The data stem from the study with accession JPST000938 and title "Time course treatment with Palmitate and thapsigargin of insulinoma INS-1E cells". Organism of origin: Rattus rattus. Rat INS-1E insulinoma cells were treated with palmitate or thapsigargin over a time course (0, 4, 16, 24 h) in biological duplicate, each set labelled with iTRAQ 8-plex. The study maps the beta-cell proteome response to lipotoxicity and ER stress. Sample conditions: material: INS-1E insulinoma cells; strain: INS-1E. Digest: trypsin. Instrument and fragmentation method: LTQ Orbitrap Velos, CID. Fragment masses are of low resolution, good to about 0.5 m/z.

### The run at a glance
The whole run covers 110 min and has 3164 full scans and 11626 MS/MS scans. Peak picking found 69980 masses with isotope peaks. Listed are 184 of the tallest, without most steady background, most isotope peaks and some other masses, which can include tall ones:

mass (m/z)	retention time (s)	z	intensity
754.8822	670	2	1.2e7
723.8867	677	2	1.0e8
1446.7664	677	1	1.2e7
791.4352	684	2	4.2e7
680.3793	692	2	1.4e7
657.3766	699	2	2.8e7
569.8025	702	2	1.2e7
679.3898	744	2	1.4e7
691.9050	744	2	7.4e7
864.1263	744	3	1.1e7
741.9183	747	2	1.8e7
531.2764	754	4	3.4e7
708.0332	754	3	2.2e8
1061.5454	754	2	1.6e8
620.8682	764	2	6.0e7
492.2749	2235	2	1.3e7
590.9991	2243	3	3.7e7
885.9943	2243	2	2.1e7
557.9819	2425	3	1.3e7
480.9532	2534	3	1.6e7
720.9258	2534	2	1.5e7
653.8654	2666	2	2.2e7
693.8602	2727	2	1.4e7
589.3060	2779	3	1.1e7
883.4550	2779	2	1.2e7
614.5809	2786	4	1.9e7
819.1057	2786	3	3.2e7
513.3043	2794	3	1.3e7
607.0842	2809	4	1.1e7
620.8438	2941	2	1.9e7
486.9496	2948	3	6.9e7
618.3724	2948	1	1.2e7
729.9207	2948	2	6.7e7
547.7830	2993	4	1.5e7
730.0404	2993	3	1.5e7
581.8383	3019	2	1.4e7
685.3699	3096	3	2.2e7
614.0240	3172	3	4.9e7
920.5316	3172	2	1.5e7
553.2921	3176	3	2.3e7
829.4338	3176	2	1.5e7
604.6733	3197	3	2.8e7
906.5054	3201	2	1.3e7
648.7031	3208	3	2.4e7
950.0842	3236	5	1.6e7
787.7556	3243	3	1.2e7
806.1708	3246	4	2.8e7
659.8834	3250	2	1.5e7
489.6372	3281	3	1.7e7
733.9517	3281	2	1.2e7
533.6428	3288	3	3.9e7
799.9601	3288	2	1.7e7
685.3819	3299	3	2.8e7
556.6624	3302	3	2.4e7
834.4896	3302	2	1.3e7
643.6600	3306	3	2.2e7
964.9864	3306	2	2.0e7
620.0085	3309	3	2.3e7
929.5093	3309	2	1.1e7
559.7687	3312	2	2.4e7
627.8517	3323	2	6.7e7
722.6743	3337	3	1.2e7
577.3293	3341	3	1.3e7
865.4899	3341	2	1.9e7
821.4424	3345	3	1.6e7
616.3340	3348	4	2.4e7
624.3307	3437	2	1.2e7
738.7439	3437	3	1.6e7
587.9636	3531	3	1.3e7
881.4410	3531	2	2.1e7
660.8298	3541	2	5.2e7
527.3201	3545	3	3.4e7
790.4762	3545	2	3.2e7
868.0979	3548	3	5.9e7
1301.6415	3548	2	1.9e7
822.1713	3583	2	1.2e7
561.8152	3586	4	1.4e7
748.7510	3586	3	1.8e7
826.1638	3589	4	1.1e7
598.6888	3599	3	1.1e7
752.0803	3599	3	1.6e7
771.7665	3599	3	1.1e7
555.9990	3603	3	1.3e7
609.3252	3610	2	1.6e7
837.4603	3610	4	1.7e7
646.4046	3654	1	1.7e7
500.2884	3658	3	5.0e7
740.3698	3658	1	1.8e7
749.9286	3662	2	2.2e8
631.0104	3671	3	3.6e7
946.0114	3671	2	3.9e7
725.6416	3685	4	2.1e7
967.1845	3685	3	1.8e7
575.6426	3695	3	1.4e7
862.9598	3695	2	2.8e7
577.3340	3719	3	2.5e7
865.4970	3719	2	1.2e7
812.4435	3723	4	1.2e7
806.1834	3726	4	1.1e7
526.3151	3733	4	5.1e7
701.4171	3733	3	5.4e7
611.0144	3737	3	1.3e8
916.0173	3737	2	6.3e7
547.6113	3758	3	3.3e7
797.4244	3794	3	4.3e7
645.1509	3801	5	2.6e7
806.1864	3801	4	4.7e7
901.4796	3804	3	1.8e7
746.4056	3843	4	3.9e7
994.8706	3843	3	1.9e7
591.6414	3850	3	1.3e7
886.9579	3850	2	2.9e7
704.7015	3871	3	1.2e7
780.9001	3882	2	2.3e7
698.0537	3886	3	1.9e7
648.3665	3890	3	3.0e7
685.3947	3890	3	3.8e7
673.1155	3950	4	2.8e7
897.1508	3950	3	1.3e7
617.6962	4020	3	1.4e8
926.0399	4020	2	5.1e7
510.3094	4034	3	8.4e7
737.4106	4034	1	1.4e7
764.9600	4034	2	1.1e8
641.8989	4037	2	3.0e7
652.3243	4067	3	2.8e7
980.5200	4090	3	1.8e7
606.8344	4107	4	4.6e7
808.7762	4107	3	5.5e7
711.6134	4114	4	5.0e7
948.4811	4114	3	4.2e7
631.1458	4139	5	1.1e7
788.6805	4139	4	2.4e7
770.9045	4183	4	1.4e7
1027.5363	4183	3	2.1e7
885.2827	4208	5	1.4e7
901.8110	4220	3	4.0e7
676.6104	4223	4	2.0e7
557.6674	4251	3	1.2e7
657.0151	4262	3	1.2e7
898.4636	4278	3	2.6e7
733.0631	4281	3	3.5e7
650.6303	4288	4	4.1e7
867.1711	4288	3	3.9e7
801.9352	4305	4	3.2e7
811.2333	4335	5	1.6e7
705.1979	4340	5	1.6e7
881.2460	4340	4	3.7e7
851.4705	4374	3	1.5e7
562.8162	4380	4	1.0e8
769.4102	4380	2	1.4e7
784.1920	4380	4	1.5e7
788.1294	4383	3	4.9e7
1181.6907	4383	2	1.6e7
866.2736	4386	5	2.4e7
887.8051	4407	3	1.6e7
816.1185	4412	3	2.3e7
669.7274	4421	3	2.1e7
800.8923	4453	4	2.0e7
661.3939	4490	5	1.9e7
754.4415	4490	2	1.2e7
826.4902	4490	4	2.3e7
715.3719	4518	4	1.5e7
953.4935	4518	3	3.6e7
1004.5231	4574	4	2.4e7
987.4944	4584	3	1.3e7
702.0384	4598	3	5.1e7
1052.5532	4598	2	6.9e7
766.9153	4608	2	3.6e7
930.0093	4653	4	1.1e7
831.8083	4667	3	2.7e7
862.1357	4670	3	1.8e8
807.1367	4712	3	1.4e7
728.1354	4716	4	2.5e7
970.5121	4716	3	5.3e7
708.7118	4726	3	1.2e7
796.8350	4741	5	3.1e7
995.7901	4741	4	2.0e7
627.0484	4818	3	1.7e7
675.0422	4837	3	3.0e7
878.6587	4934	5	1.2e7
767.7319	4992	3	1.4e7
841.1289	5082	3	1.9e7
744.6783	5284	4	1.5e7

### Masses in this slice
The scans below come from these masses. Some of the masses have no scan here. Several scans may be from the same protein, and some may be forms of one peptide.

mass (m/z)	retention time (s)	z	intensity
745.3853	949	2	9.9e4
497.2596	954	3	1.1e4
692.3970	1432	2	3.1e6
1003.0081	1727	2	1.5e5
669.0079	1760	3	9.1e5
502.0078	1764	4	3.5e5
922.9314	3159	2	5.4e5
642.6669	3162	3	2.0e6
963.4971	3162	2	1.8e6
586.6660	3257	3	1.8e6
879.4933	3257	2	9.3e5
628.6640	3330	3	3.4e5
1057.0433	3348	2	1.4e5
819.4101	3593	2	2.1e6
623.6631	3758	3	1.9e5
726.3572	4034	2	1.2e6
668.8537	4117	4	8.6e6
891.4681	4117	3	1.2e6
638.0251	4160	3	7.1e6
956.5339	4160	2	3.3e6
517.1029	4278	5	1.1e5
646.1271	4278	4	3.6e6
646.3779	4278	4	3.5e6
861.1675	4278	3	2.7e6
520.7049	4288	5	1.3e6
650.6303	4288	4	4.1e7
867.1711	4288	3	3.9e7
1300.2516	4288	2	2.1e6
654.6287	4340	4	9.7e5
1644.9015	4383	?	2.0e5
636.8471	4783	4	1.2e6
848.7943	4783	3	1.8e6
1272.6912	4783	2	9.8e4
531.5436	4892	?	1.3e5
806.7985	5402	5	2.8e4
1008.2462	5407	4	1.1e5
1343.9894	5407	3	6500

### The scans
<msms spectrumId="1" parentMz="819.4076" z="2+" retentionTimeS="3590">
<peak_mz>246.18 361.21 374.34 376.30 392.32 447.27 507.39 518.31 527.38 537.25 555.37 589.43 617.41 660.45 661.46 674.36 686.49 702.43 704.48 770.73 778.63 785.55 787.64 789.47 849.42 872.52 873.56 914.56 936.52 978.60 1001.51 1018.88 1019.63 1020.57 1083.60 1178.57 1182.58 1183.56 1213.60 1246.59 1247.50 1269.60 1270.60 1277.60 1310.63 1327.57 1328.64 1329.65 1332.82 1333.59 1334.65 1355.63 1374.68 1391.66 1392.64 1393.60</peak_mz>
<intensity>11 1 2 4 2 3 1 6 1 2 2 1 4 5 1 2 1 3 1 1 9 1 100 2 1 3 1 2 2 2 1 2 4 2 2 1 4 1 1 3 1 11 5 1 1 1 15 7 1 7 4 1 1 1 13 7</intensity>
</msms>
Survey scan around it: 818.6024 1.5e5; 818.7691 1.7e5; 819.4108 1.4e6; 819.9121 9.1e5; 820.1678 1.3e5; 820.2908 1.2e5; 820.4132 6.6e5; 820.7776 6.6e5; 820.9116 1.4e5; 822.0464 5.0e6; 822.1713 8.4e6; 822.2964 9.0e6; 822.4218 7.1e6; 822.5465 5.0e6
Assignment: [iTRAQ8plex]-SYFM[Oxidation]ESLVDAR (very strong)
Protein: Liprin-alpha-3 (Ppfia3, Q91Z79, Rattus norvegicus)
Peak assignments: 1392.64 -> b9 | 246.18 -> y2 | 1393.60 -> b9 M+1 | 660.45 -> y6 | 1246.59 -> y10 | 702.43 -> b3 | 674.36 -> a3 | 392.32 -> b1 | 978.60 -> b5 | 1083.60 -> y9 | 789.47 -> y7 | 661.46 -> y6 M+1 | 361.21 -> y3 | 1247.50 -> y10 M+1

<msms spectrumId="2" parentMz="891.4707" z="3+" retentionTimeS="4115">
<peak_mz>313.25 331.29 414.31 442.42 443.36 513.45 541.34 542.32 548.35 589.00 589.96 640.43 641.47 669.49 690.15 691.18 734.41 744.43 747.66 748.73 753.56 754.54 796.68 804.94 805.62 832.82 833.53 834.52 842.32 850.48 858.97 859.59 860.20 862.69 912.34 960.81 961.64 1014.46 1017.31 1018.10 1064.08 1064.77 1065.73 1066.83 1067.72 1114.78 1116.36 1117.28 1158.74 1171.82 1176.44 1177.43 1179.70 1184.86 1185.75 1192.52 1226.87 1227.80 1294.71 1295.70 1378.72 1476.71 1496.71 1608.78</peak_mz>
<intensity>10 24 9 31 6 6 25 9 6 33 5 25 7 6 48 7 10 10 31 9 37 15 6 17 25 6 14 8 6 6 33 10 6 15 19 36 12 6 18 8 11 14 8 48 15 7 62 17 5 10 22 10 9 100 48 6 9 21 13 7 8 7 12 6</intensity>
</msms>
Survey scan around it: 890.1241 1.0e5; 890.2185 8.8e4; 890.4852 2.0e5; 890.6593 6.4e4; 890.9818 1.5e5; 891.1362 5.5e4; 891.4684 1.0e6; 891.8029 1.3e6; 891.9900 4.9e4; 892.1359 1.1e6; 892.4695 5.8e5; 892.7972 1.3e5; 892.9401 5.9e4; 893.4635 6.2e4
Assignment: [iTRAQ8plex]-HVVLPVDDDSDLNVVASFDRR (very strong)
Protein: Retinoblastoma-binding protein 5 (Rbbp5, A6IC52, Rattus norvegicus)
Peak assignments: 1116.36 -> y20^2+ | 1066.83 -> y19^2+ | 690.15 -> y12^2+ | 753.56 -> b4 | 960.81 -> y17^2+ | 589.00 -> y10^2+ | 747.66 -> y13^2+ | 442.42 -> b1 | 541.34 -> b2 | 640.43 -> b3 | 805.62 -> b12^2+ | 331.29 -> y2 | 912.34 -> b14^2+ or y16^2+ | 1017.31 -> y18^2+ | 804.94 -> y14^2+ | 754.54 -> b4 M+1 | 862.69 -> y15^2+ or b13^2+ | 1064.77 -> b7 | 1294.71 -> b9 | 1496.71 -> b11 | 734.41 -> y6-NH3 | 1171.82 -> b19^2+ | 313.25 -> y2-H2O | 1179.70 -> b8 | 542.32 -> b2 M+1 | 414.31 -> a1 | 1065.73 -> b7 M+1 | 1378.72 -> y12 | 1476.71 -> y13-NH3 | 641.47 -> b3 M+1 | 1295.70 -> b9 M+1 | 1608.78 -> y14 | 513.45 -> a2 | 443.36 -> b1 M+1 | 1158.74 -> y10-H2O

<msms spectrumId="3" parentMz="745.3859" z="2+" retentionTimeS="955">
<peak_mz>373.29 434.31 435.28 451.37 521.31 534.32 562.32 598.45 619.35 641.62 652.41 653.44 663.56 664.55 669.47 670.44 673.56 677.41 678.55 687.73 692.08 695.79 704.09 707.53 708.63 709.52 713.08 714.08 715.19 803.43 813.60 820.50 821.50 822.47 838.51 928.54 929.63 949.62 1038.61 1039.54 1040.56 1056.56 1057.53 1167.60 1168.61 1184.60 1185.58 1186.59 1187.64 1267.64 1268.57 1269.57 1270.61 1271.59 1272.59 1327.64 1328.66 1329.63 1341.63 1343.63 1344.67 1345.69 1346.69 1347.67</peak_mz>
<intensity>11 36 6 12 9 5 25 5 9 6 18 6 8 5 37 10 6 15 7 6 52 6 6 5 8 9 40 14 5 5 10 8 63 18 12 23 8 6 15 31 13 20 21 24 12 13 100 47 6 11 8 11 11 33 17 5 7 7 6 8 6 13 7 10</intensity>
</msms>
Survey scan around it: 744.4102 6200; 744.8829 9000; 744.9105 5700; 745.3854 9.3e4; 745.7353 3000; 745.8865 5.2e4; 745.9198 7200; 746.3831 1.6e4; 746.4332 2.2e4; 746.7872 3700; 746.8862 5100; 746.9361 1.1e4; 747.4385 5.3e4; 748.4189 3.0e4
Assignment: [iTRAQ8plex]-EEEEAM[Oxidation]K[iTRAQ8plex] (strong)
Protein: Sodium/glucose cotransporter 1 (Slc5a1, P53790, Rattus norvegicus)
Peak assignments: 821.50 -> b4 | 669.47 -> y3 | 434.31 -> b1 | 1039.54 -> b6 | 1056.56 -> y6 | 822.47 -> b4 M+1 | 652.41 -> y3-NH3 | 1038.61 -> y6-H2O | 1040.56 -> b6 M+1 | 451.37 -> y1 | 670.44 -> y3 M+1 | 653.44 -> y3-NH3 M+1 | 435.28 -> b1 M+1 | 803.43 -> b4-H2O | 598.45 -> y2

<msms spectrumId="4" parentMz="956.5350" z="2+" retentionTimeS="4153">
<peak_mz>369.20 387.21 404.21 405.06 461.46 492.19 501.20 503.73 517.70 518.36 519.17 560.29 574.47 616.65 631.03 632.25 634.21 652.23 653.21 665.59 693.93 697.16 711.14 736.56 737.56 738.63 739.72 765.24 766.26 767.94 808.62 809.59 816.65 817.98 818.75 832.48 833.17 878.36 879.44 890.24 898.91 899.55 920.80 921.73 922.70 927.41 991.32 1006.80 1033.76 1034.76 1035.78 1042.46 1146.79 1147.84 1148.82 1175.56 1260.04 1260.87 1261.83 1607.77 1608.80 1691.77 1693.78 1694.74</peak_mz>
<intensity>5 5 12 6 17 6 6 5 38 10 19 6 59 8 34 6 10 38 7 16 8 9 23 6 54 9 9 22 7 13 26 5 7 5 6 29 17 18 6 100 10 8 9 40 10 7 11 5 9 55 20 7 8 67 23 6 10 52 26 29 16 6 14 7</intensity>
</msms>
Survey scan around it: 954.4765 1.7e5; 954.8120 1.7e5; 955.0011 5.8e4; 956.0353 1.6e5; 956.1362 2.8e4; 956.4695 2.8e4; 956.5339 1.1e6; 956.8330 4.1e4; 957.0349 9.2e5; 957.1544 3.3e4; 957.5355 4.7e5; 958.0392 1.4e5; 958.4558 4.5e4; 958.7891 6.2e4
Assignment: [iTRAQ8plex]-K[iTRAQ8plex]ALLLLC[Carbamidomethyl]GGEDD (very strong)
Protein: Annexin A5 (Anxa5, P14668, Rattus norvegicus)
Peak assignments: 890.24 -> b11^2+ | 1147.84 -> b5 | 1034.76 -> b4 | 737.56 -> b1 | 1260.87 -> b6 | 921.73 -> b3 | 652.23 -> y6 | 631.03 -> b6^2+ | 832.48 -> b10^2+ | 808.62 -> b2 | 1261.83 -> b6 M+1 | 711.14 -> b7^2+ | 1148.82 -> b5 M+1 | 765.24 -> y7 | 1035.78 -> b4 M+1 | 878.36 -> y8 | 767.94 -> b9^2+ | 634.21 -> y6-H2O | 922.70 -> b3 M+1 | 739.72 -> b8^2+ | 738.63 -> b1 M+1 | 653.21 -> y6 M+1 | 766.26 -> y7 M+1 | 1175.56 -> y11 | 879.44 -> y8 M+1 | 492.19 -> y5 | 1006.80 -> a4 | 809.59 -> b2 M+1

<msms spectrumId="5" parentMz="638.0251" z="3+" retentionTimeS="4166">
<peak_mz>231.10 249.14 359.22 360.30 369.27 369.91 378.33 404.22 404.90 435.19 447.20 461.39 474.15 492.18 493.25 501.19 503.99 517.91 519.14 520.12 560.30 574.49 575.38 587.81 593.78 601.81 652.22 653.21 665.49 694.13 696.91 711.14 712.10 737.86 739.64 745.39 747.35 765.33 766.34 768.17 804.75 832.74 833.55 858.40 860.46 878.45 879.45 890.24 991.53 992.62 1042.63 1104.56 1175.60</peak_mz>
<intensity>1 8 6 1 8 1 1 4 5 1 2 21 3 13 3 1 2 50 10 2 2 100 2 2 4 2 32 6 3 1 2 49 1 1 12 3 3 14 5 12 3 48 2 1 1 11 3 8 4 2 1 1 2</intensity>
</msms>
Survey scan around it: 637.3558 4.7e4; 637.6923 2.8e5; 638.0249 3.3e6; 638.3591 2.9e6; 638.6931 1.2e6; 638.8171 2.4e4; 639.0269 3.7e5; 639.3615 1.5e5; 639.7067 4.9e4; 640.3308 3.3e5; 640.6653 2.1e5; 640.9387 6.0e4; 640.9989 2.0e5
The same neutral mass as scan 4, at another charge and at about the same time. The peaks in common include that scan's b9^2+, b10^2+, b11^2+, y5, y6, y7, y8 and y11.
Assignment: [iTRAQ8plex]-K[iTRAQ8plex]ALLLLC[Carbamidomethyl]GGEDD (very strong)
Protein: Annexin A5 (Anxa5, P14668, Rattus norvegicus)
Peak assignments: 574.49 -> b5^2+ | 517.91 -> b4^2+ | 711.14 -> b7^2+ | 832.74 -> b10^2+ | 652.22 -> y6 | 461.39 -> b3^2+ | 765.33 -> y7 | 492.18 -> y5 | 768.17 -> b9^2+ | 739.64 -> b8^2+ | 878.45 -> y8 | 249.14 -> y2 | 890.24 -> b11^2+ | 369.27 -> b1^2+ | 653.21 -> y6 M+1 | 404.90 -> b2^2+ | 766.34 -> y7 M+1 | 991.53 -> y9 | 879.45 -> y8 M+1 | 474.15 -> y5-H2O | 493.25 -> y5 M+1 | 747.35 -> y7-H2O | 992.62 -> y9 M+1 | 1175.60 -> y11 | 1104.56 -> y10

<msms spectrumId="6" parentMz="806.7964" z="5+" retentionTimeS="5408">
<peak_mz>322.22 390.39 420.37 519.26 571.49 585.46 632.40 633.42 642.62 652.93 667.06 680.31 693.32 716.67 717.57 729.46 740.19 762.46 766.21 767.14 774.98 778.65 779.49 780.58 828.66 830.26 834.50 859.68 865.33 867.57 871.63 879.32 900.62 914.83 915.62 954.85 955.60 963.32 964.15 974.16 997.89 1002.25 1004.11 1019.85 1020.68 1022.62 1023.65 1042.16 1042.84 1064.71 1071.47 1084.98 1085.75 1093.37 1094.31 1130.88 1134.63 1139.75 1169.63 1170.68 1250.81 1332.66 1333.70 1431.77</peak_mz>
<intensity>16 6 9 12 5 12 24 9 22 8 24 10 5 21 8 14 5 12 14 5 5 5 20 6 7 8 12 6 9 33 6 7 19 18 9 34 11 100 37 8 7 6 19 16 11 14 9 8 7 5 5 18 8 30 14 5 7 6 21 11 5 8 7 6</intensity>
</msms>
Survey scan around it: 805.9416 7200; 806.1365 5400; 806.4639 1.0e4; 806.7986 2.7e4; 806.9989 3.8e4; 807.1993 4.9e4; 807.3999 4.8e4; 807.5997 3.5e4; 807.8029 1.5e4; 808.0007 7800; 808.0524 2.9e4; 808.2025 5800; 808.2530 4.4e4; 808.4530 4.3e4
Assignment: [iTRAQ8plex]-DVLM[Oxidation]QDFYVVESVFLPSEGSNLTPAHHYPDFR (very strong)
Protein: Phosphatidylinositol 4-phosphate 5-kinase type-1 beta (Pip5k1b, Q5CZZ9, Rattus norvegicus)
Peak assignments: 963.32 -> y17^2+ | 954.85 -> y25^3+ | 867.57 -> y23^3+ | 1093.37 -> y19^2+ or b16-H2O^2+ | 632.40 -> b3 | 667.06 -> b8^2+ | 642.62 -> y17^3+ | 1169.63 -> b7 | 779.49 -> b4 | 914.83 -> y16^2+ | 322.22 -> y2 | 1019.85 -> y18^2+ | 729.46 -> y19^3+ | 1022.62 -> b6 | 585.46 -> b7^2+ | 834.50 -> y6 | 762.46 -> y20^3+ or b4-NH3 | 519.26 -> b2 | 1170.68 -> b7 M+1 | 680.31 -> y5-NH3 or y18^3+ | 633.42 -> b3 M+1 | 1023.65 -> b6 M+1 | 420.37 -> b1 | 1332.66 -> b8 | 1042.16 -> y27^3+ | 1333.70 -> b8 M+1 | 1431.77 -> b9 | 780.58 -> b4 M+1 | 1250.81 -> y22^2+

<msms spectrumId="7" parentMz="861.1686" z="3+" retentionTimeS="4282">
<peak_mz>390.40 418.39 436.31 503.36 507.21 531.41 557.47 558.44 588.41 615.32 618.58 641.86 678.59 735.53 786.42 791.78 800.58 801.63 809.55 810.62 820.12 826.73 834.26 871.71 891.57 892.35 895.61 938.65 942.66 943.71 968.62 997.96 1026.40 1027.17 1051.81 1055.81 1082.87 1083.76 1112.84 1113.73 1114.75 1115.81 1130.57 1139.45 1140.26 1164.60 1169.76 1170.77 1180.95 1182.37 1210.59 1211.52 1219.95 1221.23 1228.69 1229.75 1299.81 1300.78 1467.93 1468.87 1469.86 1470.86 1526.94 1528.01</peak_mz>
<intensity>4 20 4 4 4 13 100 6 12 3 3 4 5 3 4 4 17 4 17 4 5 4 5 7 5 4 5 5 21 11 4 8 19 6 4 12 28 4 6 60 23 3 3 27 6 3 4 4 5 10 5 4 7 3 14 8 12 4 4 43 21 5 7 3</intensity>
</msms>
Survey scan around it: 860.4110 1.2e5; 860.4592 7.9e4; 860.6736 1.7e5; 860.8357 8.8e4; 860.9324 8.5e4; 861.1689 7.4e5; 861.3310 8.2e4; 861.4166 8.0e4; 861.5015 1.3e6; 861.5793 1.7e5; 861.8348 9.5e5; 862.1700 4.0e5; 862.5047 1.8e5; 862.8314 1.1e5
Assignment: [iTRAQ8plex]-LLGPDAAINLADPD[Dehydrated]GALAK[iTRAQ8plex]R (strong)
Protein: Dynactin subunit 2 (Dctn2, Q6AYH5, Rattus norvegicus)
Peak assignments: 557.47 -> y8^2+ | 1113.73 -> y8 | 1468.87 -> b12 | 1082.87 -> y19^2+ | 1114.75 -> y8 M+1 | 942.66 -> b7 | 1469.86 -> b12 M+1 | 418.39 -> b1 | 1026.40 -> y18^2+ | 800.58 -> b5 | 1228.69 -> y9 | 531.41 -> b2 | 1055.81 -> b8 | 1299.81 -> y10 | 588.41 -> b3 | 943.71 -> b7 M+1 | 1229.75 -> y9 M+1 | 871.71 -> b6 | 1526.94 -> y12 | 678.59 -> y3 | 891.57 -> y15^2+ | 390.40 -> a1 | 1300.78 -> y10 M+1 | 1169.76 -> b9 | 801.63 -> b5 M+1 | 1528.01 -> y12 M+1

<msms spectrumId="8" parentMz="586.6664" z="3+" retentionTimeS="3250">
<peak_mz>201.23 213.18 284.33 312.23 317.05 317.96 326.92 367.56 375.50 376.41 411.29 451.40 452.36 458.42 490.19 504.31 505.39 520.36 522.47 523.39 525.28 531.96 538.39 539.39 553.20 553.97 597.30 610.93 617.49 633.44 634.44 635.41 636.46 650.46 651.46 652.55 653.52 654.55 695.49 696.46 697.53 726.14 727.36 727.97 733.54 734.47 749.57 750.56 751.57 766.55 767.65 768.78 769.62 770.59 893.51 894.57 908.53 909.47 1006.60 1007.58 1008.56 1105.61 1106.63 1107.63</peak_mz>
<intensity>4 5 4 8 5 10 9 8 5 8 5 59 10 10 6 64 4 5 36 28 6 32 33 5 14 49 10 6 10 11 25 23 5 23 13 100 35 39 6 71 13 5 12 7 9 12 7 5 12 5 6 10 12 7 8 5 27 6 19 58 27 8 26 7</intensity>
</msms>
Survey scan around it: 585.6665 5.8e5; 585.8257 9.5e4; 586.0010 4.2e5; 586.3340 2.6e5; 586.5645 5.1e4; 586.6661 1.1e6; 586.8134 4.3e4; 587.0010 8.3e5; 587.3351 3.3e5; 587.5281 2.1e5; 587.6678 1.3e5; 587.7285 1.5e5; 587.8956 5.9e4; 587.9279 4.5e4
Assignment: [iTRAQ8plex]-YEVPDVVNSK[iTRAQ8plex] (very strong)
Protein: Glucosidase, alpha; neutral C (Ganc, D4A7G5, Rattus norvegicus)
Peak assignments: 652.55 -> y3 | 696.46 -> b3 | 504.31 -> b6^2+ | 451.40 -> y1 | 1007.58 -> b6 | 553.97 -> b7^2+ | 654.55 -> b9^2+ | 653.52 -> y3 M+1 | 538.39 -> y2 | 531.96 -> y7^2+ | 908.53 -> b5 | 1008.56 -> b6 M+1 | 1106.63 -> b7 | 634.44 -> y3-H2O | 697.53 -> b3 M+1 | 734.47 -> y4-NH3 | 751.57 -> y4 | 597.30 -> b2 | 452.36 -> y1 M+1 | 733.54 -> y4-H2O | 326.92 -> y3^2+ | 376.41 -> y4^2+ | 1107.63 -> b7 M+1 | 909.47 -> b5 M+1 | 610.93 -> b8^2+ | 520.36 -> y2-H2O | 539.39 -> y2 M+1

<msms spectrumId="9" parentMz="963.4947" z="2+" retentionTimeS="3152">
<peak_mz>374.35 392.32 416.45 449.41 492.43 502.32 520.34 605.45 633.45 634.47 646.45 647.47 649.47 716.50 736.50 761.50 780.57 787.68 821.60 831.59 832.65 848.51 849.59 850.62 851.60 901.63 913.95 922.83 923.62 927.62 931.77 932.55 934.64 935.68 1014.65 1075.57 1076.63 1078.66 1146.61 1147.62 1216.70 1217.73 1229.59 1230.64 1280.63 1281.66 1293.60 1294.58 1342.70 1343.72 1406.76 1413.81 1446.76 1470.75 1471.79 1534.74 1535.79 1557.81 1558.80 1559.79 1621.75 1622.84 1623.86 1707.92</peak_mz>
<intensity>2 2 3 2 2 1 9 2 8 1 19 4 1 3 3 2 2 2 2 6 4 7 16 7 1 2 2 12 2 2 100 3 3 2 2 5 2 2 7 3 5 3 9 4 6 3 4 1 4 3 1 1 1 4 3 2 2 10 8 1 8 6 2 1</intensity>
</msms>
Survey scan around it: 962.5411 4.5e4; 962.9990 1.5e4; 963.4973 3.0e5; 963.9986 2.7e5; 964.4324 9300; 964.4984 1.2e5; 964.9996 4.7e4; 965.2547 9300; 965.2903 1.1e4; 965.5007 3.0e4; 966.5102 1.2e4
Assignment: [iTRAQ8plex]-SGAIM[Oxidation]ANLSDTEIQR (very strong)
Protein: Liprin-alpha-3 (Ppfia3, Q91Z79, Rattus norvegicus)
Peak assignments: 646.45 -> y5 | 520.34 -> b3 | 633.45 -> b4 | 848.51 -> y7 | 1146.61 -> y10 | 1280.63 -> b10 | 1075.57 -> y9 | 1293.60 -> y11 | 1281.66 -> b10 M+1 | 1535.79 -> y14 M+1 | 1534.74 -> y14 | 1078.66 -> b8 | 761.50 -> y6 | 449.41 -> b2 | 1076.63 -> y9 M+1 | 392.32 -> b1 | 1623.86 -> b13 | 502.32 -> b3-H2O | 634.47 -> b4 M+1 | 1294.58 -> y11 M+1

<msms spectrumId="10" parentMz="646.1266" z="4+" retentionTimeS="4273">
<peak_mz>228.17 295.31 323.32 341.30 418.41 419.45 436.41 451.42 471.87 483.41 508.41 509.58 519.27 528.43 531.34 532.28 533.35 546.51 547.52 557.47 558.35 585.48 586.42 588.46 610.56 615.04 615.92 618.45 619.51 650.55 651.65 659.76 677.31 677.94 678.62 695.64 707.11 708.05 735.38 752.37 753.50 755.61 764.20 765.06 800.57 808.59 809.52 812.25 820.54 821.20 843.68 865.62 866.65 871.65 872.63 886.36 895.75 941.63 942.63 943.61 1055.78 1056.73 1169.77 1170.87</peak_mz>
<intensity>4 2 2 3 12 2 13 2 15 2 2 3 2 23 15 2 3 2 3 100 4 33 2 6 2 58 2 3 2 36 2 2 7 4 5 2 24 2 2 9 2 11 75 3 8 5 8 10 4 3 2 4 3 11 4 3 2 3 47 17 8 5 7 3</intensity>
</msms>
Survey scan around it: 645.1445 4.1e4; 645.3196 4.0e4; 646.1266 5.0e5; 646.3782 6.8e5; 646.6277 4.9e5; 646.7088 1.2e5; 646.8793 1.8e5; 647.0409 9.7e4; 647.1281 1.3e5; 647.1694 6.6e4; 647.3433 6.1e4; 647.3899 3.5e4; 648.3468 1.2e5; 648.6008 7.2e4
Same neutral mass as scan 7, in a different charge state and at about the same time. Recurring here: scan 7's b3, b5, b6, b7, b8, b9, y3 and y8^2+.
Assignment: [iTRAQ8plex]-LLGPDAAINLADPD[Dehydrated]GALAK[iTRAQ8plex]R (moderate)
Protein: Dynactin subunit 2 (Dctn2, Q6AYH5, Rattus norvegicus), if the peptide is right
Peak assignments: 557.47 -> y8^2+ | 764.20 -> y12^2+ | 615.04 -> y9^2+ | 942.63 -> b7 | 650.55 -> y10^2+ | 585.48 -> b9^2+ | 707.11 -> y11^2+ | 528.43 -> b8^2+ | 943.61 -> b7 M+1 | 531.34 -> b2 | 471.87 -> y11^3+ or b7^2+ | 436.41 -> b6^2+ | 418.41 -> b1 | 871.65 -> b6 | 800.57 -> b5 | 1055.78 -> b8 | 1169.77 -> b9 | 588.46 -> b3 | 678.62 -> y3 | 1056.73 -> b8 M+1 | 820.54 -> y13^2+ | 872.63 -> b6 M+1 | 1170.87 -> b9 M+1 | 532.28 -> b2 M+1 | 419.45 -> b1 M+1

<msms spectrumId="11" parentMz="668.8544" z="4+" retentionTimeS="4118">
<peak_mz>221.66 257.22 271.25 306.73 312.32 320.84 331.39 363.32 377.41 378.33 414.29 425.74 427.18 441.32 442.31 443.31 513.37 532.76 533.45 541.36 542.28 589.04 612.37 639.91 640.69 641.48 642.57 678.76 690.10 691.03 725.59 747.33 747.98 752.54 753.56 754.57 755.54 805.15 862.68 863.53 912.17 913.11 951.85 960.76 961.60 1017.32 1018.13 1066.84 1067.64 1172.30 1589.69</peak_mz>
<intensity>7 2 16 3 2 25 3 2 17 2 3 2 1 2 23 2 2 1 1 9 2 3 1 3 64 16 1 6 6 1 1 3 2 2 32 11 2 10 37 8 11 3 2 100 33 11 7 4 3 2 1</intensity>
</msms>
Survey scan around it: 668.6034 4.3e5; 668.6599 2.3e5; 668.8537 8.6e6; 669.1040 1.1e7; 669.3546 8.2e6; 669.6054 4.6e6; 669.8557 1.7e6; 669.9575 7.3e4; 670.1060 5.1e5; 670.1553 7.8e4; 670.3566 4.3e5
Same neutral mass as scan 2, in a different charge state and at about the same time. Shared peaks include that scan's y2, y10^2+, y12^2+, y13^2+, y14^2+, y17^2+, y18^2+ and y19^2+.
Assignment: [iTRAQ8plex]-HVVLPVDDDSDLNVVASFDRR (very strong)
Protein: Retinoblastoma-binding protein 5 (Rbbp5, A6IC52, Rattus norvegicus)
Peak assignments: 960.76 -> y17^2+ | 640.69 -> y17^3+ | 862.68 -> b13^2+ or y15^2+ | 753.56 -> b4 | 320.84 -> b3^2+ | 442.31 -> b1 | 377.41 -> b4^2+ | 271.25 -> b2^2+ | 1017.32 -> y18^2+ | 754.57 -> b4 M+1 | 912.17 -> b14^2+ or y16^2+ | 805.15 -> y14^2+ | 541.36 -> b2 | 221.66 -> b1^2+ | 690.10 -> y12^2+ | 1066.84 -> y19^2+ | 747.33 -> y13^2+ | 589.04 -> y10^2+ | 331.39 -> y2 | 414.29 -> a1 | 542.28 -> b2 M+1 | 443.31 -> b1 M+1

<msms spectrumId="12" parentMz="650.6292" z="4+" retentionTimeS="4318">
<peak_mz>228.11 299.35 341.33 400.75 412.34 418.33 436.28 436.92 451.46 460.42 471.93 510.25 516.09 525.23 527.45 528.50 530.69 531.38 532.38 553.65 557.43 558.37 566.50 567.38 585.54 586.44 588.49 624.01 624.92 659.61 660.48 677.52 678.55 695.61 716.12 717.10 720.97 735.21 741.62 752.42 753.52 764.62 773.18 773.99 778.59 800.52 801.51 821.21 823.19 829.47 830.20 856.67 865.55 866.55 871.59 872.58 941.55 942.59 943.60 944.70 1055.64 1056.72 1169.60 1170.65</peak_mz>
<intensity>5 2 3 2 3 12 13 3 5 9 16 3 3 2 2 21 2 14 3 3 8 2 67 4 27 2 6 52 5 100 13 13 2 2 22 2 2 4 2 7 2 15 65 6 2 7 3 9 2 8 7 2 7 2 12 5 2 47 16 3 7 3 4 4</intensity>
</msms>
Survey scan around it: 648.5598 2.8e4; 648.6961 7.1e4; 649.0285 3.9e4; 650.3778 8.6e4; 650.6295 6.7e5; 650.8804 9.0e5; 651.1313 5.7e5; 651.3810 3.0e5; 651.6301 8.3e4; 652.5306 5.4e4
Compared with scan 7, the neutral mass is about 18.00 Da heavier. The peaks in common include that scan's b1, b2, b3, b5, b6, b7, b8 and b9. Moved by the same mass, divided by the ion's charge: scan 7's y8^2+ to 566.50.
Assignment: [iTRAQ8plex]-LLGPDAAINLADPDGALAK[iTRAQ8plex]R (very strong)
Protein: Dynactin subunit 2 (Dctn2, Q6AYH5, Rattus norvegicus)
Peak assignments: 659.61 -> y10^2+ | 566.50 -> y8^2+ | 773.18 -> y12^2+ | 624.01 -> y9^2+ | 942.59 -> b7 | 585.54 -> b9^2+ | 716.12 -> y11^2+ | 528.50 -> b8^2+ | 471.93 -> b7^2+ or y11-H2O^3+ | 943.60 -> b7 M+1 | 531.38 -> b2 | 677.52 -> b11^2+ | 436.28 -> b6^2+ | 418.33 -> b1 | 871.59 -> b6 | 460.42 -> y6^2+ | 829.47 -> y13^2+ | 800.52 -> b5 | 1055.64 -> b8 | 588.49 -> b3 | 872.58 -> b6 M+1 | 1169.60 -> b9 | 801.51 -> b5 M+1 | 532.38 -> b2 M+1 | 1056.72 -> b8 M+1

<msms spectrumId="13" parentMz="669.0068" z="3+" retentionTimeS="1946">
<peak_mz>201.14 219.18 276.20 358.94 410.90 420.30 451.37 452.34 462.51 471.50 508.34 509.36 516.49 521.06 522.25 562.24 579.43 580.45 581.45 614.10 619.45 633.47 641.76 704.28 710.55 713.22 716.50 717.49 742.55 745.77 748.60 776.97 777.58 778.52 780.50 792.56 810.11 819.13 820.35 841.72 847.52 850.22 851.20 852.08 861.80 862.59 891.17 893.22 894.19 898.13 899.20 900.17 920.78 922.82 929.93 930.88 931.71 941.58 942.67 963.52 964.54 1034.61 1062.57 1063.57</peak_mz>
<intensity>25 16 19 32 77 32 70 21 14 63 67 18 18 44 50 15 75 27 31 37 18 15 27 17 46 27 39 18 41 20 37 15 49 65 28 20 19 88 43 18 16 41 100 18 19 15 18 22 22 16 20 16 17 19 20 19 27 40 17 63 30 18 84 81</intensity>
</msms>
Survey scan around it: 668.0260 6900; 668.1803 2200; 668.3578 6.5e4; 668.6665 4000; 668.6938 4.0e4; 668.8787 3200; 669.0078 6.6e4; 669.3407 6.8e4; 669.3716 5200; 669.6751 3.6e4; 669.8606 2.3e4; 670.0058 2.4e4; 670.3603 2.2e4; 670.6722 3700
Assignment: [iTRAQ8plex]-FRPDM[Oxidation]EEEEAK[iTRAQ8plex] (strong)
Protein: Proteasome subunit beta type-7 (Psmb7, Q9JHW0, Rattus norvegicus)
Peak assignments: 410.90 -> b4^2+ | 451.37 -> y1 | 522.25 -> y2 | 777.58 -> y10^2+ or b10^2+ | 742.55 -> b9^2+ | 780.50 -> y4

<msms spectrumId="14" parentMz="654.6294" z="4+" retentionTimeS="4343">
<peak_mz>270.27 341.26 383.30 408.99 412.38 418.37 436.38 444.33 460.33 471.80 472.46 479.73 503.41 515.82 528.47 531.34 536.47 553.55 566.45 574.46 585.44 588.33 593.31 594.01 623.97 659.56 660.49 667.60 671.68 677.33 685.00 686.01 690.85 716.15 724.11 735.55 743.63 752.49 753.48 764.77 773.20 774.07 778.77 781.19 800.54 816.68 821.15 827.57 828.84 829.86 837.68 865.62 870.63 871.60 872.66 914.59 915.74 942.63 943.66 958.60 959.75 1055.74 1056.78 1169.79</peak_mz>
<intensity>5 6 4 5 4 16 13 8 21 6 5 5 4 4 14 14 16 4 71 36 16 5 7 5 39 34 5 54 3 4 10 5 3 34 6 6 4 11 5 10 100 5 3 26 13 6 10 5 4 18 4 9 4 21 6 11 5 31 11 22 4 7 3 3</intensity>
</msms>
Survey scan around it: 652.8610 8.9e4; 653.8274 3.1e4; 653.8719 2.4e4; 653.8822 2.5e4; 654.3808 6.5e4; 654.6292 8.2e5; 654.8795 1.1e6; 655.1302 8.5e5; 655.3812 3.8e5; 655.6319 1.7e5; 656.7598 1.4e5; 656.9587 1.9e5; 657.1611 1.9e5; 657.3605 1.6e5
Compared with scan 12, this peptide measures about 16.00 Da heavier. Shared peaks include that scan's b6, b6^2+, b7, b8, b8^2+, b9, b9^2+ and y6^2+. Moved by the same mass, divided by the ion's charge: that scan's y8^2+ to 574.46, y10^2+ to 667.60, y11^2+ to 724.11, y12^2+ to 781.19, y13^2+ to 837.68.
Assignment: [iTRAQ8plex]-LLGPDAAINLADP[Oxidation]DGALAK[iTRAQ8plex]R (moderate)
Protein: Dynactin subunit 2 (Dctn2, Q6AYH5, Rattus norvegicus), if the peptide is right
Peak assignments: 667.60 -> y10^2+ | 574.46 -> y8^2+ | 942.63 -> b7 | 781.19 -> y12^2+ | 871.60 -> b6 | 460.33 -> y6^2+ | 418.37 -> b1 | 585.44 -> b9^2+ | 528.47 -> b8^2+ | 531.34 -> b2 | 436.38 -> b6^2+ | 800.54 -> b5 | 943.66 -> b7 M+1 | 914.59 -> a7 | 1055.74 -> b8 | 724.11 -> y11^2+ | 872.66 -> b6 M+1 | 588.33 -> b3 | 503.41 -> a2 | 837.68 -> y13^2+ | 1169.79 -> b9 | 1056.78 -> b8 M+1

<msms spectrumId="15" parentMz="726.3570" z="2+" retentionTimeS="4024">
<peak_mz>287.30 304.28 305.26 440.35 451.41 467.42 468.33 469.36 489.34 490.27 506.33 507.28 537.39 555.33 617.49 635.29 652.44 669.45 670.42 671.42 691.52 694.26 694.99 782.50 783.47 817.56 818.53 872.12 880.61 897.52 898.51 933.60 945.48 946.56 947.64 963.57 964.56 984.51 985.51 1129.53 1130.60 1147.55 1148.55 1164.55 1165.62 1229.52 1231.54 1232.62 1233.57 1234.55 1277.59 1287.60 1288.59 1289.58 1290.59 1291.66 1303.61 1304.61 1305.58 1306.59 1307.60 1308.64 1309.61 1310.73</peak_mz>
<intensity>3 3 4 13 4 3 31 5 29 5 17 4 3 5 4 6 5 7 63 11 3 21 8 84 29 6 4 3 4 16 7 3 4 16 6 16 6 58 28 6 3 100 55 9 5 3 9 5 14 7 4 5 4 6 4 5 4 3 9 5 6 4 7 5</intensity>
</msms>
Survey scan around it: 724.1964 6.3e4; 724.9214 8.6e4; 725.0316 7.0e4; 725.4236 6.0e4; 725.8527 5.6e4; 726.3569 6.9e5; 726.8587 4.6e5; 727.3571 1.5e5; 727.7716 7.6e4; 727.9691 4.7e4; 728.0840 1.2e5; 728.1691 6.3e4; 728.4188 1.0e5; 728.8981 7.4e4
Assignment: [iTRAQ8plex]-YSDFEW[Dioxidation]LR (strong)
Protein: Sorting nexin-3 (Snx3, Q5U211, Rattus norvegicus)
Peak assignments: 782.50 -> y5 | 670.42 -> b3 | 984.51 -> y7 | 468.33 -> b1 | 489.34 -> y3-NH3 | 783.47 -> y5 M+1 | 985.51 -> y7 M+1 | 506.33 -> y3 | 946.56 -> b5 | 897.52 -> y6 | 440.35 -> a1 | 671.42 -> b3 M+1 | 1164.55 -> b6 | 898.51 -> y6 M+1 | 635.29 -> y4 | 817.56 -> b4 | 947.64 -> b5 M+1 | 1165.62 -> b6 M+1 | 652.44 -> b3-H2O | 469.36 -> b1 M+1 | 490.27 -> y3-NH3 M+1 | 555.33 -> b2 | 1277.59 -> b7 | 507.28 -> y3 M+1 | 537.39 -> b2-H2O

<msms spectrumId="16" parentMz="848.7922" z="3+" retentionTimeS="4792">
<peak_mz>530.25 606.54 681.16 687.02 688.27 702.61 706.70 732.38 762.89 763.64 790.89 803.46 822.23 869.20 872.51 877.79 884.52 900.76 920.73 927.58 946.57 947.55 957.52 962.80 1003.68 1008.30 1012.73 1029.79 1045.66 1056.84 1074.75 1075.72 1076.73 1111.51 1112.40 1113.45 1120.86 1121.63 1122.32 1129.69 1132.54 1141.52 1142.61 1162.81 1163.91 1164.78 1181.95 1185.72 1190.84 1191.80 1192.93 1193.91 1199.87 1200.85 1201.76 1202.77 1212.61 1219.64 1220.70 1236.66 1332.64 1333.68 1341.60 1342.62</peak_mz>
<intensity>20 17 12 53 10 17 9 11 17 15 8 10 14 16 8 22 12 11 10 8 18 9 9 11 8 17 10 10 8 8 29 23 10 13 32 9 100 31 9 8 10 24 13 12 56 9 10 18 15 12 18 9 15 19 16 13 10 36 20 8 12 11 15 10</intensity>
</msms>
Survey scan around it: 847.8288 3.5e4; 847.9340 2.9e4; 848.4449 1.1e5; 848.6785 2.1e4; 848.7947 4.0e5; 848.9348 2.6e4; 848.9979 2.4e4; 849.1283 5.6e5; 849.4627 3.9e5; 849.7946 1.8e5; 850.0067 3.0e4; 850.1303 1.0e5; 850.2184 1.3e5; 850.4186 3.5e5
Assignment: [Acetyl]-SELDQLRQEAEQLK[iTRAQ8plex]NQIR (very strong)
Protein: Guanine nucleotide-binding protein G(I)/G(S)/G(T) subunit beta-1 (Gnb1, P54311, Rattus norvegicus)
Peak assignments: 687.02 -> y14^3+ | 1141.52 -> b9 | 530.25 -> y4 | 1185.72 -> b17^2+ or y7-H2O | 702.61 -> y9^2+ | 1008.30 -> b14^2+ | 1341.60 -> b11 | 1142.61 -> b9 M+1 | 1332.64 -> y8 | 884.52 -> b7 | 1333.68 -> y8 M+1 | 1212.61 -> b10 | 1342.62 -> b11 M+1 | 1029.79 -> y14^2+ | 1056.84 -> b15-NH3^2+

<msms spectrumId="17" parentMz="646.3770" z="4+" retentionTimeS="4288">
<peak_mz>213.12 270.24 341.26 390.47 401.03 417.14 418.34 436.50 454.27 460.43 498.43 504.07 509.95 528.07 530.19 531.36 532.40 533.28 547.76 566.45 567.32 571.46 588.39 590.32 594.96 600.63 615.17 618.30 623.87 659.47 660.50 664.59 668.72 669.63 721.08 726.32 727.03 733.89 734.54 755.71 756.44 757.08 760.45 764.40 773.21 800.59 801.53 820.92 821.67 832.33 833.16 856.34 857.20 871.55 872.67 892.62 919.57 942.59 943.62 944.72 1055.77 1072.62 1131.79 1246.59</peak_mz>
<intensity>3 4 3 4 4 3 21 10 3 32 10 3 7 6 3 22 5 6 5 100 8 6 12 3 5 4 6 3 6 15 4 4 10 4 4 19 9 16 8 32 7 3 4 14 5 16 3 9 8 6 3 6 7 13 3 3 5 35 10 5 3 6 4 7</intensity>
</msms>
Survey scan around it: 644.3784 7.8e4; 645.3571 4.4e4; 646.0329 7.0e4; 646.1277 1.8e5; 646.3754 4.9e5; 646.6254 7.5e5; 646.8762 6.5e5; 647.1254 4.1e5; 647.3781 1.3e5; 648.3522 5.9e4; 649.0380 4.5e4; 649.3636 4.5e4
Against scan 12, this peptide measures about 17.01 Da lighter. Recurring here: scan 12's b6, b6^2+, b7, b8, y6^2+, y8^2+, y9^2+ and y10^2+. Shifted by that mass, divided by the ion's charge: scan 12's b11^2+ to 668.72, y12^2+ to 764.40, y13^2+ to 820.92.
Assignment: [iTRAQ8plex]-LLGPDAAIN[Ammonia-loss]LADPDGALAK[iTRAQ8plex]R (moderate)
Protein: Dynactin subunit 2 (Dctn2, Q6AYH5, Rattus norvegicus), if the peptide is right
Peak assignments: 566.45 -> y8^2+ | 942.59 -> b7 | 755.71 -> y12-H2O^2+ | 460.43 -> y6^2+ | 531.36 -> b2 | 418.34 -> b1 | 726.32 -> b12^2+ | 800.59 -> b5 | 659.47 -> y10^2+ | 764.40 -> y12^2+ | 871.55 -> b6 | 588.39 -> b3 | 668.72 -> b11^2+ | 943.62 -> b7 M+1 | 436.50 -> b6^2+ | 820.92 -> y13^2+ | 623.87 -> y9^2+ | 919.57 -> y6 | 532.40 -> b2 M+1 | 1131.79 -> y8 | 801.53 -> b5 M+1 | 1055.77 -> b8 | 872.67 -> b6 M+1

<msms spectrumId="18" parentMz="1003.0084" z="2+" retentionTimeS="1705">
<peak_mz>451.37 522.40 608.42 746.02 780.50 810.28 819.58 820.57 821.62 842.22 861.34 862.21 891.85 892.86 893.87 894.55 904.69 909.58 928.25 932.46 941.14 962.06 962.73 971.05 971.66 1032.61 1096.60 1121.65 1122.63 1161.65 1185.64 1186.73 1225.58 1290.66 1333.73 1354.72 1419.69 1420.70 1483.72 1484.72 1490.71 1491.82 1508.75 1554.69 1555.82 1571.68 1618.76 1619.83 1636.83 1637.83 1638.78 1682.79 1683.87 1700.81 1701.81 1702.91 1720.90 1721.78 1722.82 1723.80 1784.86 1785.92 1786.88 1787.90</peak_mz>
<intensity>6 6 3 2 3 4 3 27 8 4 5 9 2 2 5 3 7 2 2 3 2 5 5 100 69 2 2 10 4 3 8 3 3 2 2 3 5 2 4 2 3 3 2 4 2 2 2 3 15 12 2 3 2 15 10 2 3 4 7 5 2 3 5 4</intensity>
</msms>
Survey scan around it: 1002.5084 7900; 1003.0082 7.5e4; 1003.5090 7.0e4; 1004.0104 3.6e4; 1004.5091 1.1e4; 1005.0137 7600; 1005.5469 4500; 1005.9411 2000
The same neutral mass as scan 13, in a different charge state, but 4 min earlier. The peaks in common include scan 13's y1, y2 and y4.
Assignment: [iTRAQ8plex]-FRPDM[Oxidation]EEEEAK[iTRAQ8plex] (strong)
Protein: Proteasome subunit beta type-7 (Psmb7, Q9JHW0, Rattus norvegicus)
Peak assignments: 820.57 -> b4 | 821.62 -> b4 M+1 | 1185.64 -> y7 | 451.37 -> y1 | 522.40 -> y2 | 1554.69 -> b10 | 1483.72 -> b9 | 608.42 -> b2 | 1354.72 -> b8 | 1186.73 -> y7 M+1 | 1225.58 -> b7 | 780.50 -> y4 | 909.58 -> y5 | 1484.72 -> b9 M+1 | 1096.60 -> b6 | 1555.82 -> b10 M+1

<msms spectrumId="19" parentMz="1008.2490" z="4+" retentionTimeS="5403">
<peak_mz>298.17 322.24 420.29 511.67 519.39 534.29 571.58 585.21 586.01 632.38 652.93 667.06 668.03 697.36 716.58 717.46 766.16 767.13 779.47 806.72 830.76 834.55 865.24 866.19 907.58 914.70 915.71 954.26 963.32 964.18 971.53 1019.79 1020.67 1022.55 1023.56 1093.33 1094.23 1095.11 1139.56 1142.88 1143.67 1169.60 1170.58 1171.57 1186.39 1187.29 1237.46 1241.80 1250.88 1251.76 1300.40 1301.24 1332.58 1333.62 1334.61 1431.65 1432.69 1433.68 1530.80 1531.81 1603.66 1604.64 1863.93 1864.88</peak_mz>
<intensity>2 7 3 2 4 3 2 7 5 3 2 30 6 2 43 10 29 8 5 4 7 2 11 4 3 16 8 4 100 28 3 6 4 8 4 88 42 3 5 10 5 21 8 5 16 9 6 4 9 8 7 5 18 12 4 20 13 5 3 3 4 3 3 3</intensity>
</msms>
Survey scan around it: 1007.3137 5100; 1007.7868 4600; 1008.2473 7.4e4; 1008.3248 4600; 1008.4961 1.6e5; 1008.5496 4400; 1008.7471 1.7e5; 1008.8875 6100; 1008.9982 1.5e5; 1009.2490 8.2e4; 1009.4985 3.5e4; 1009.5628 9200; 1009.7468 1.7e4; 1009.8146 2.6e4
Same neutral mass as scan 6, at another charge and at about the same time. The peaks in common include scan 6's b8^2+, b9, y2, y6, y16^2+, y17^2+, y18^2+ and y22^2+.
Assignment: [iTRAQ8plex]-DVLM[Oxidation]QDFYVVESVFLPSEGSNLTPAHHYPDFR (very strong)
Protein: Phosphatidylinositol 4-phosphate 5-kinase type-1 beta (Pip5k1b, Q5CZZ9, Rattus norvegicus)
Peak assignments: 963.32 -> y17^2+ | 1093.33 -> y19^2+ | 716.58 -> b9^2+ | 667.06 -> b8^2+ | 766.16 -> b10^2+ | 1169.60 -> b7 | 1431.65 -> b9 | 1332.58 -> b8 | 914.70 -> y16^2+ | 1186.39 -> y21^2+ | 1432.69 -> b9 M+1 | 1333.62 -> b8 M+1 | 1142.88 -> y20^2+ | 1250.88 -> y22^2+ | 1170.58 -> b7 M+1 | 1022.55 -> b6 | 322.24 -> y2 | 1300.40 -> y23^2+ | 1019.79 -> y18^2+ | 779.47 -> b4 | 1139.56 -> y9 | 1023.56 -> b6 M+1 | 519.39 -> b2 | 1241.80 -> y22-H2O^2+ | 420.29 -> b1 | 632.38 -> b3 | 971.53 -> y7 | 1531.81 -> b10 M+1 | 534.29 -> y4 | 1530.80 -> b10 | 907.58 -> b5 | 834.55 -> y6 | 697.36 -> y5

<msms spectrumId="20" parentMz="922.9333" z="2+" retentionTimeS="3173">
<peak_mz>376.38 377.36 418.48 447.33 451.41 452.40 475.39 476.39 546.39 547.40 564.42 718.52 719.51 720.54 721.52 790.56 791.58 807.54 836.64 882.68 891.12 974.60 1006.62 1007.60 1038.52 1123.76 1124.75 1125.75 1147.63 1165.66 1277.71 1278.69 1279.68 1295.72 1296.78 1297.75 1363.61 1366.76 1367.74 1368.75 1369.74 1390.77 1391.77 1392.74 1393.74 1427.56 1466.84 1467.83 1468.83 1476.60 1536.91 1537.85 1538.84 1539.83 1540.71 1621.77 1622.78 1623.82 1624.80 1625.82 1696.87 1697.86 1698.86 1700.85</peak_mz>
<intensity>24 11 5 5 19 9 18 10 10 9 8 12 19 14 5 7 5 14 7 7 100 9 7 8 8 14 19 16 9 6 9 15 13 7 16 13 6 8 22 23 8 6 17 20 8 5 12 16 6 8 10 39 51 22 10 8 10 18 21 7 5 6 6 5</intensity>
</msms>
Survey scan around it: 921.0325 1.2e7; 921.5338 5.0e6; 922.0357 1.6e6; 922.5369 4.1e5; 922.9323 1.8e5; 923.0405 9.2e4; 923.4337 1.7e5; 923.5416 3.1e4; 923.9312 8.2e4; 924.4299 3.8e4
Assignment: none found

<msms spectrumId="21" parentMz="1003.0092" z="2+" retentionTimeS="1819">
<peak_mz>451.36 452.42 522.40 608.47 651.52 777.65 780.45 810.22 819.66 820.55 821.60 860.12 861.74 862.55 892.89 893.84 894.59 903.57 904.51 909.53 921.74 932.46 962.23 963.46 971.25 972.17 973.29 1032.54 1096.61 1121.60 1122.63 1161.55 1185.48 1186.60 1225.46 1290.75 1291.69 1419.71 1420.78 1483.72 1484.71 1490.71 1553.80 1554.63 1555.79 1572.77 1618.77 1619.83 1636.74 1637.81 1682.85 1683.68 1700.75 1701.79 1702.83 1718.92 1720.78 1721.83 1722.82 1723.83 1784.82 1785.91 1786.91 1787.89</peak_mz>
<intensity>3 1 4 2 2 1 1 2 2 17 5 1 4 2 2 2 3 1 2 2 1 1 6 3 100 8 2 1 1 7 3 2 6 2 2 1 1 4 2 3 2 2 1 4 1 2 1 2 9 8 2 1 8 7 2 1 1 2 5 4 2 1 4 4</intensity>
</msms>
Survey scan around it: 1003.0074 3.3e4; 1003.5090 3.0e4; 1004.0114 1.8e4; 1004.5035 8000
Same precursor as scan 18, but 2 min later. Recurring here: scan 18's b4, b6, b9, b10, y1, y2, y4 and y7.
Assignment: [iTRAQ8plex]-FRPDM[Oxidation]EEEEAK[iTRAQ8plex] (strong)
Protein: Proteasome subunit beta type-7 (Psmb7, Q9JHW0, Rattus norvegicus)
Peak assignments: 820.55 -> b4 | 1185.48 -> y7 | 821.60 -> b4 M+1 | 522.40 -> y2 | 1554.63 -> b10 | 1483.72 -> b9 | 451.36 -> y1 | 651.52 -> y3 | 1186.60 -> y7 M+1 | 1484.71 -> b9 M+1 | 1096.61 -> b6 | 1555.79 -> b10 M+1 | 780.45 -> y4

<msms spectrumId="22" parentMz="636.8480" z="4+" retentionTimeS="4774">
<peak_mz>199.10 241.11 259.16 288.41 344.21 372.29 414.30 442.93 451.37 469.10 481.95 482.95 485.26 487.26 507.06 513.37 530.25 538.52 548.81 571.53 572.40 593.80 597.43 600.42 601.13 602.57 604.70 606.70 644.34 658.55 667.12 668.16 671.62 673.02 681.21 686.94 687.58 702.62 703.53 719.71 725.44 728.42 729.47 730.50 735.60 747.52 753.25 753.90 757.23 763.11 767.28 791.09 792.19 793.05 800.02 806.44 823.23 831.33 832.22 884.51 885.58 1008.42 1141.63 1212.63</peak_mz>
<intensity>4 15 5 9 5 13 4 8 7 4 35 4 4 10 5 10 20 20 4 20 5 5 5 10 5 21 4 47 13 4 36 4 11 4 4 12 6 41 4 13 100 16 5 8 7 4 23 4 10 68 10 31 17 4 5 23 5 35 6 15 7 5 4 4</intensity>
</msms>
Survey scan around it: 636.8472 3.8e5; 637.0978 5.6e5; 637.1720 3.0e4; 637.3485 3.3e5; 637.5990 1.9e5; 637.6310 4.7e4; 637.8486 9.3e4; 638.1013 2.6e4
Same neutral mass as scan 16, in a different charge state and at about the same time. Shared peaks include scan 16's b7, b9, b10, y4, y9^2+ and y14^3+.
Assignment: [Acetyl]-SELDQLRQEAEQLK[iTRAQ8plex]NQIR (very strong)
Protein: Guanine nucleotide-binding protein G(I)/G(S)/G(T) subunit beta-1 (Gnb1, P54311, Rattus norvegicus)
Peak assignments: 725.44 -> y15^3+ | 763.11 -> y16^3+ | 606.70 -> b10^2+ or y12^3+ | 702.62 -> y9^2+ | 667.12 -> y8^2+ | 831.33 -> y11^2+ | 481.95 -> y5^2+ | 791.09 -> b17^3+ | 753.25 -> b16^3+ | 602.57 -> y7^2+ | 530.25 -> y4 | 571.53 -> b9^2+ | 538.52 -> y6^2+ | 728.42 -> b6 | 241.11 -> b2-H2O | 884.51 -> b7 | 644.34 -> y13^3+ | 372.29 -> b3 | 686.94 -> y14^3+ | 671.62 -> b11^2+ | 487.26 -> b4 | 767.28 -> y10^2+ | 513.37 -> y4-NH3 | 288.41 -> y2 | 442.93 -> b7^2+ | 885.58 -> b7 M+1 | 735.60 -> b12^2+ | 259.16 -> b2 | 344.21 -> a3 | 729.47 -> b6 M+1 | 1212.63 -> b10 | 1141.63 -> b9

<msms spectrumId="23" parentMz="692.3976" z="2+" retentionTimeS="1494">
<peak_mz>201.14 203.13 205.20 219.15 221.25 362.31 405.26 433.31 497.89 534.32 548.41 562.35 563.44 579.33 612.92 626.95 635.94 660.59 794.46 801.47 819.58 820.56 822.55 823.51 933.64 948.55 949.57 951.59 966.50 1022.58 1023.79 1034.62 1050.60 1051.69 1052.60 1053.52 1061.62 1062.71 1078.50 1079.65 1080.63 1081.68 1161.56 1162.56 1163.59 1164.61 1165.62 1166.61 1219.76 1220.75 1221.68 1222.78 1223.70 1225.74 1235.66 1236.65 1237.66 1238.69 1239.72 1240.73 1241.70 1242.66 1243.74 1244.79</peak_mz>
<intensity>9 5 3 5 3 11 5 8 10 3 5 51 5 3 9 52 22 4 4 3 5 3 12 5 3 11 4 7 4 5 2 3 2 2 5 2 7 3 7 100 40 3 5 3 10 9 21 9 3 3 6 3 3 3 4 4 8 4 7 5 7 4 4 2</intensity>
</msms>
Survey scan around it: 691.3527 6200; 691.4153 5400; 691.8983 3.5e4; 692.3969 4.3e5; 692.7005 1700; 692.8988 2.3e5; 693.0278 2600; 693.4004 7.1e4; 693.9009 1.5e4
Assignment: [iTRAQ8plex]-GAEK[iTRAQ8plex]EEL (weak) or [iTRAQ8plex]-GTVFITQTGR (very weak)
Protein: Endoplasmic reticulum resident protein 29 (Erp29, P52555, Rattus norvegicus), if the peptide is right
Peak assignments under the best match: 626.95 -> b6^2+ | 562.35 -> b3 | 822.55 -> y4 | 362.31 -> b1 | 497.89 -> b4^2+ | 433.31 -> b2 | 951.59 -> y5 | 1022.58 -> y6 | 405.26 -> a2 | 563.44 -> b3 M+1 | 823.51 -> y4 M+1 | 1235.66 -> b6-NH3 | 1236.65 -> b6-NH3 M+1 | 534.32 -> a3 | 933.64 -> y5-H2O

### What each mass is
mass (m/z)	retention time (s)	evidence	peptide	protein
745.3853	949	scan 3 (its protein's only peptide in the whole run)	[iTRAQ8plex]-EEEEAM[Oxidation]K[iTRAQ8plex]	Slc5a1 (rests on one peptide)
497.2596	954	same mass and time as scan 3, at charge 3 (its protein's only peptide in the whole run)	[iTRAQ8plex]-EEEEAM[Oxidation]K[iTRAQ8plex]	Slc5a1 (rests on one peptide)
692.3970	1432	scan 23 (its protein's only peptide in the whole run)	[iTRAQ8plex]-GAEK[iTRAQ8plex]EEL (only a guess)	Erp29, if the peptide is right (rests on one peptide)
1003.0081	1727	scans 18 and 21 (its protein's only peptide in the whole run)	[iTRAQ8plex]-FRPDM[Oxidation]EEEEAK[iTRAQ8plex]	Psmb7 (rests on one peptide)
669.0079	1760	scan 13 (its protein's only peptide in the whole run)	[iTRAQ8plex]-FRPDM[Oxidation]EEEEAK[iTRAQ8plex]	Psmb7 (rests on one peptide)
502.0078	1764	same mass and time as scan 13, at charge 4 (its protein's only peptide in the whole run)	[iTRAQ8plex]-FRPDM[Oxidation]EEEEAK[iTRAQ8plex]	Psmb7 (rests on one peptide)
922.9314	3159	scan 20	unknown	-
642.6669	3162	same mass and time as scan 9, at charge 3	[iTRAQ8plex]-SGAIM[Oxidation]ANLSDTEIQR	Ppfia3
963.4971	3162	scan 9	[iTRAQ8plex]-SGAIM[Oxidation]ANLSDTEIQR	Ppfia3
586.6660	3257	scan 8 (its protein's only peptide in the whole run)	[iTRAQ8plex]-YEVPDVVNSK[iTRAQ8plex]	Ganc (rests on one peptide)
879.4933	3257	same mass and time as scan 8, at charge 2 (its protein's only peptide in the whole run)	[iTRAQ8plex]-YEVPDVVNSK[iTRAQ8plex]	Ganc (rests on one peptide)
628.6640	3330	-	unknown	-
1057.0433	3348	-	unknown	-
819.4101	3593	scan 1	[iTRAQ8plex]-SYFM[Oxidation]ESLVDAR	Ppfia3
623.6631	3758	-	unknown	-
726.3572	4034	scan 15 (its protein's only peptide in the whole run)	[iTRAQ8plex]-YSDFEW[Dioxidation]LR	Snx3 (rests on one peptide)
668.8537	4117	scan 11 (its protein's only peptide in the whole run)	[iTRAQ8plex]-HVVLPVDDDSDLNVVASFDRR	Rbbp5 (rests on one peptide)
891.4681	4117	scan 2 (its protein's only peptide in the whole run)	[iTRAQ8plex]-HVVLPVDDDSDLNVVASFDRR	Rbbp5 (rests on one peptide)
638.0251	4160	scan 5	[iTRAQ8plex]-K[iTRAQ8plex]ALLLLC[Carbamidomethyl]GGEDD	Anxa5
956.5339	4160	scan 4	[iTRAQ8plex]-K[iTRAQ8plex]ALLLLC[Carbamidomethyl]GGEDD	Anxa5
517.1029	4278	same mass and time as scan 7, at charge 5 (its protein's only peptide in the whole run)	[iTRAQ8plex]-LLGPDAAINLADPD[Dehydrated]GALAK[iTRAQ8plex]R	Dctn2 (rests on one peptide)
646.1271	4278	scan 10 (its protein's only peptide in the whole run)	[iTRAQ8plex]-LLGPDAAINLADPD[Dehydrated]GALAK[iTRAQ8plex]R (uncertain)	Dctn2, if the peptide is right (rests on one peptide)
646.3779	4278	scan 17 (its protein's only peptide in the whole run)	[iTRAQ8plex]-LLGPDAAIN[Ammonia-loss]LADPDGALAK[iTRAQ8plex]R (uncertain)	Dctn2, if the peptide is right (rests on one peptide)
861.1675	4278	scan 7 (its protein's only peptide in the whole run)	[iTRAQ8plex]-LLGPDAAINLADPD[Dehydrated]GALAK[iTRAQ8plex]R	Dctn2 (rests on one peptide)
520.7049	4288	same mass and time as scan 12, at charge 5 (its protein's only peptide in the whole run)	[iTRAQ8plex]-LLGPDAAINLADPDGALAK[iTRAQ8plex]R	Dctn2 (rests on one peptide)
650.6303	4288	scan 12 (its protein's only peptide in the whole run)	[iTRAQ8plex]-LLGPDAAINLADPDGALAK[iTRAQ8plex]R	Dctn2 (rests on one peptide)
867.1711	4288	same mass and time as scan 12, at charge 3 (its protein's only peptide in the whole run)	[iTRAQ8plex]-LLGPDAAINLADPDGALAK[iTRAQ8plex]R	Dctn2 (rests on one peptide)
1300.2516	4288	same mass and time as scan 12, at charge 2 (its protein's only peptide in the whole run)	[iTRAQ8plex]-LLGPDAAINLADPDGALAK[iTRAQ8plex]R	Dctn2 (rests on one peptide)
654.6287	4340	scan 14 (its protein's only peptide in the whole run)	[iTRAQ8plex]-LLGPDAAINLADP[Oxidation]DGALAK[iTRAQ8plex]R (uncertain)	Dctn2, if the peptide is right (rests on one peptide)
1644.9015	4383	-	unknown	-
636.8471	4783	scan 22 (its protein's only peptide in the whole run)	[Acetyl]-SELDQLRQEAEQLK[iTRAQ8plex]NQIR	Gnb1 (rests on one peptide)
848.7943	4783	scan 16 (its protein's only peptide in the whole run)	[Acetyl]-SELDQLRQEAEQLK[iTRAQ8plex]NQIR	Gnb1 (rests on one peptide)
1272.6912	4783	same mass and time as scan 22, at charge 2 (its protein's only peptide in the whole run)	[Acetyl]-SELDQLRQEAEQLK[iTRAQ8plex]NQIR	Gnb1 (rests on one peptide)
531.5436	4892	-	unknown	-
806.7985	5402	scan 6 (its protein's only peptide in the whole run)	[iTRAQ8plex]-DVLM[Oxidation]QDFYVVESVFLPSEGSNLTPAHHYPDFR	Pip5k1b (rests on one peptide)
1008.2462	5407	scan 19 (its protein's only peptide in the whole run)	[iTRAQ8plex]-DVLM[Oxidation]QDFYVVESVFLPSEGSNLTPAHHYPDFR	Pip5k1b (rests on one peptide)
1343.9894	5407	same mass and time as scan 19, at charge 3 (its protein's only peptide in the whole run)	[iTRAQ8plex]-DVLM[Oxidation]QDFYVVESVFLPSEGSNLTPAHHYPDFR	Pip5k1b (rests on one peptide)

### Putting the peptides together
- Scans 1 and 9: 2 peptides of Liprin-alpha-3 (Ppfia3, Q91Z79, Rattus norvegicus). These scans cover residues 865-879 and 970-980 of its 1192 residues.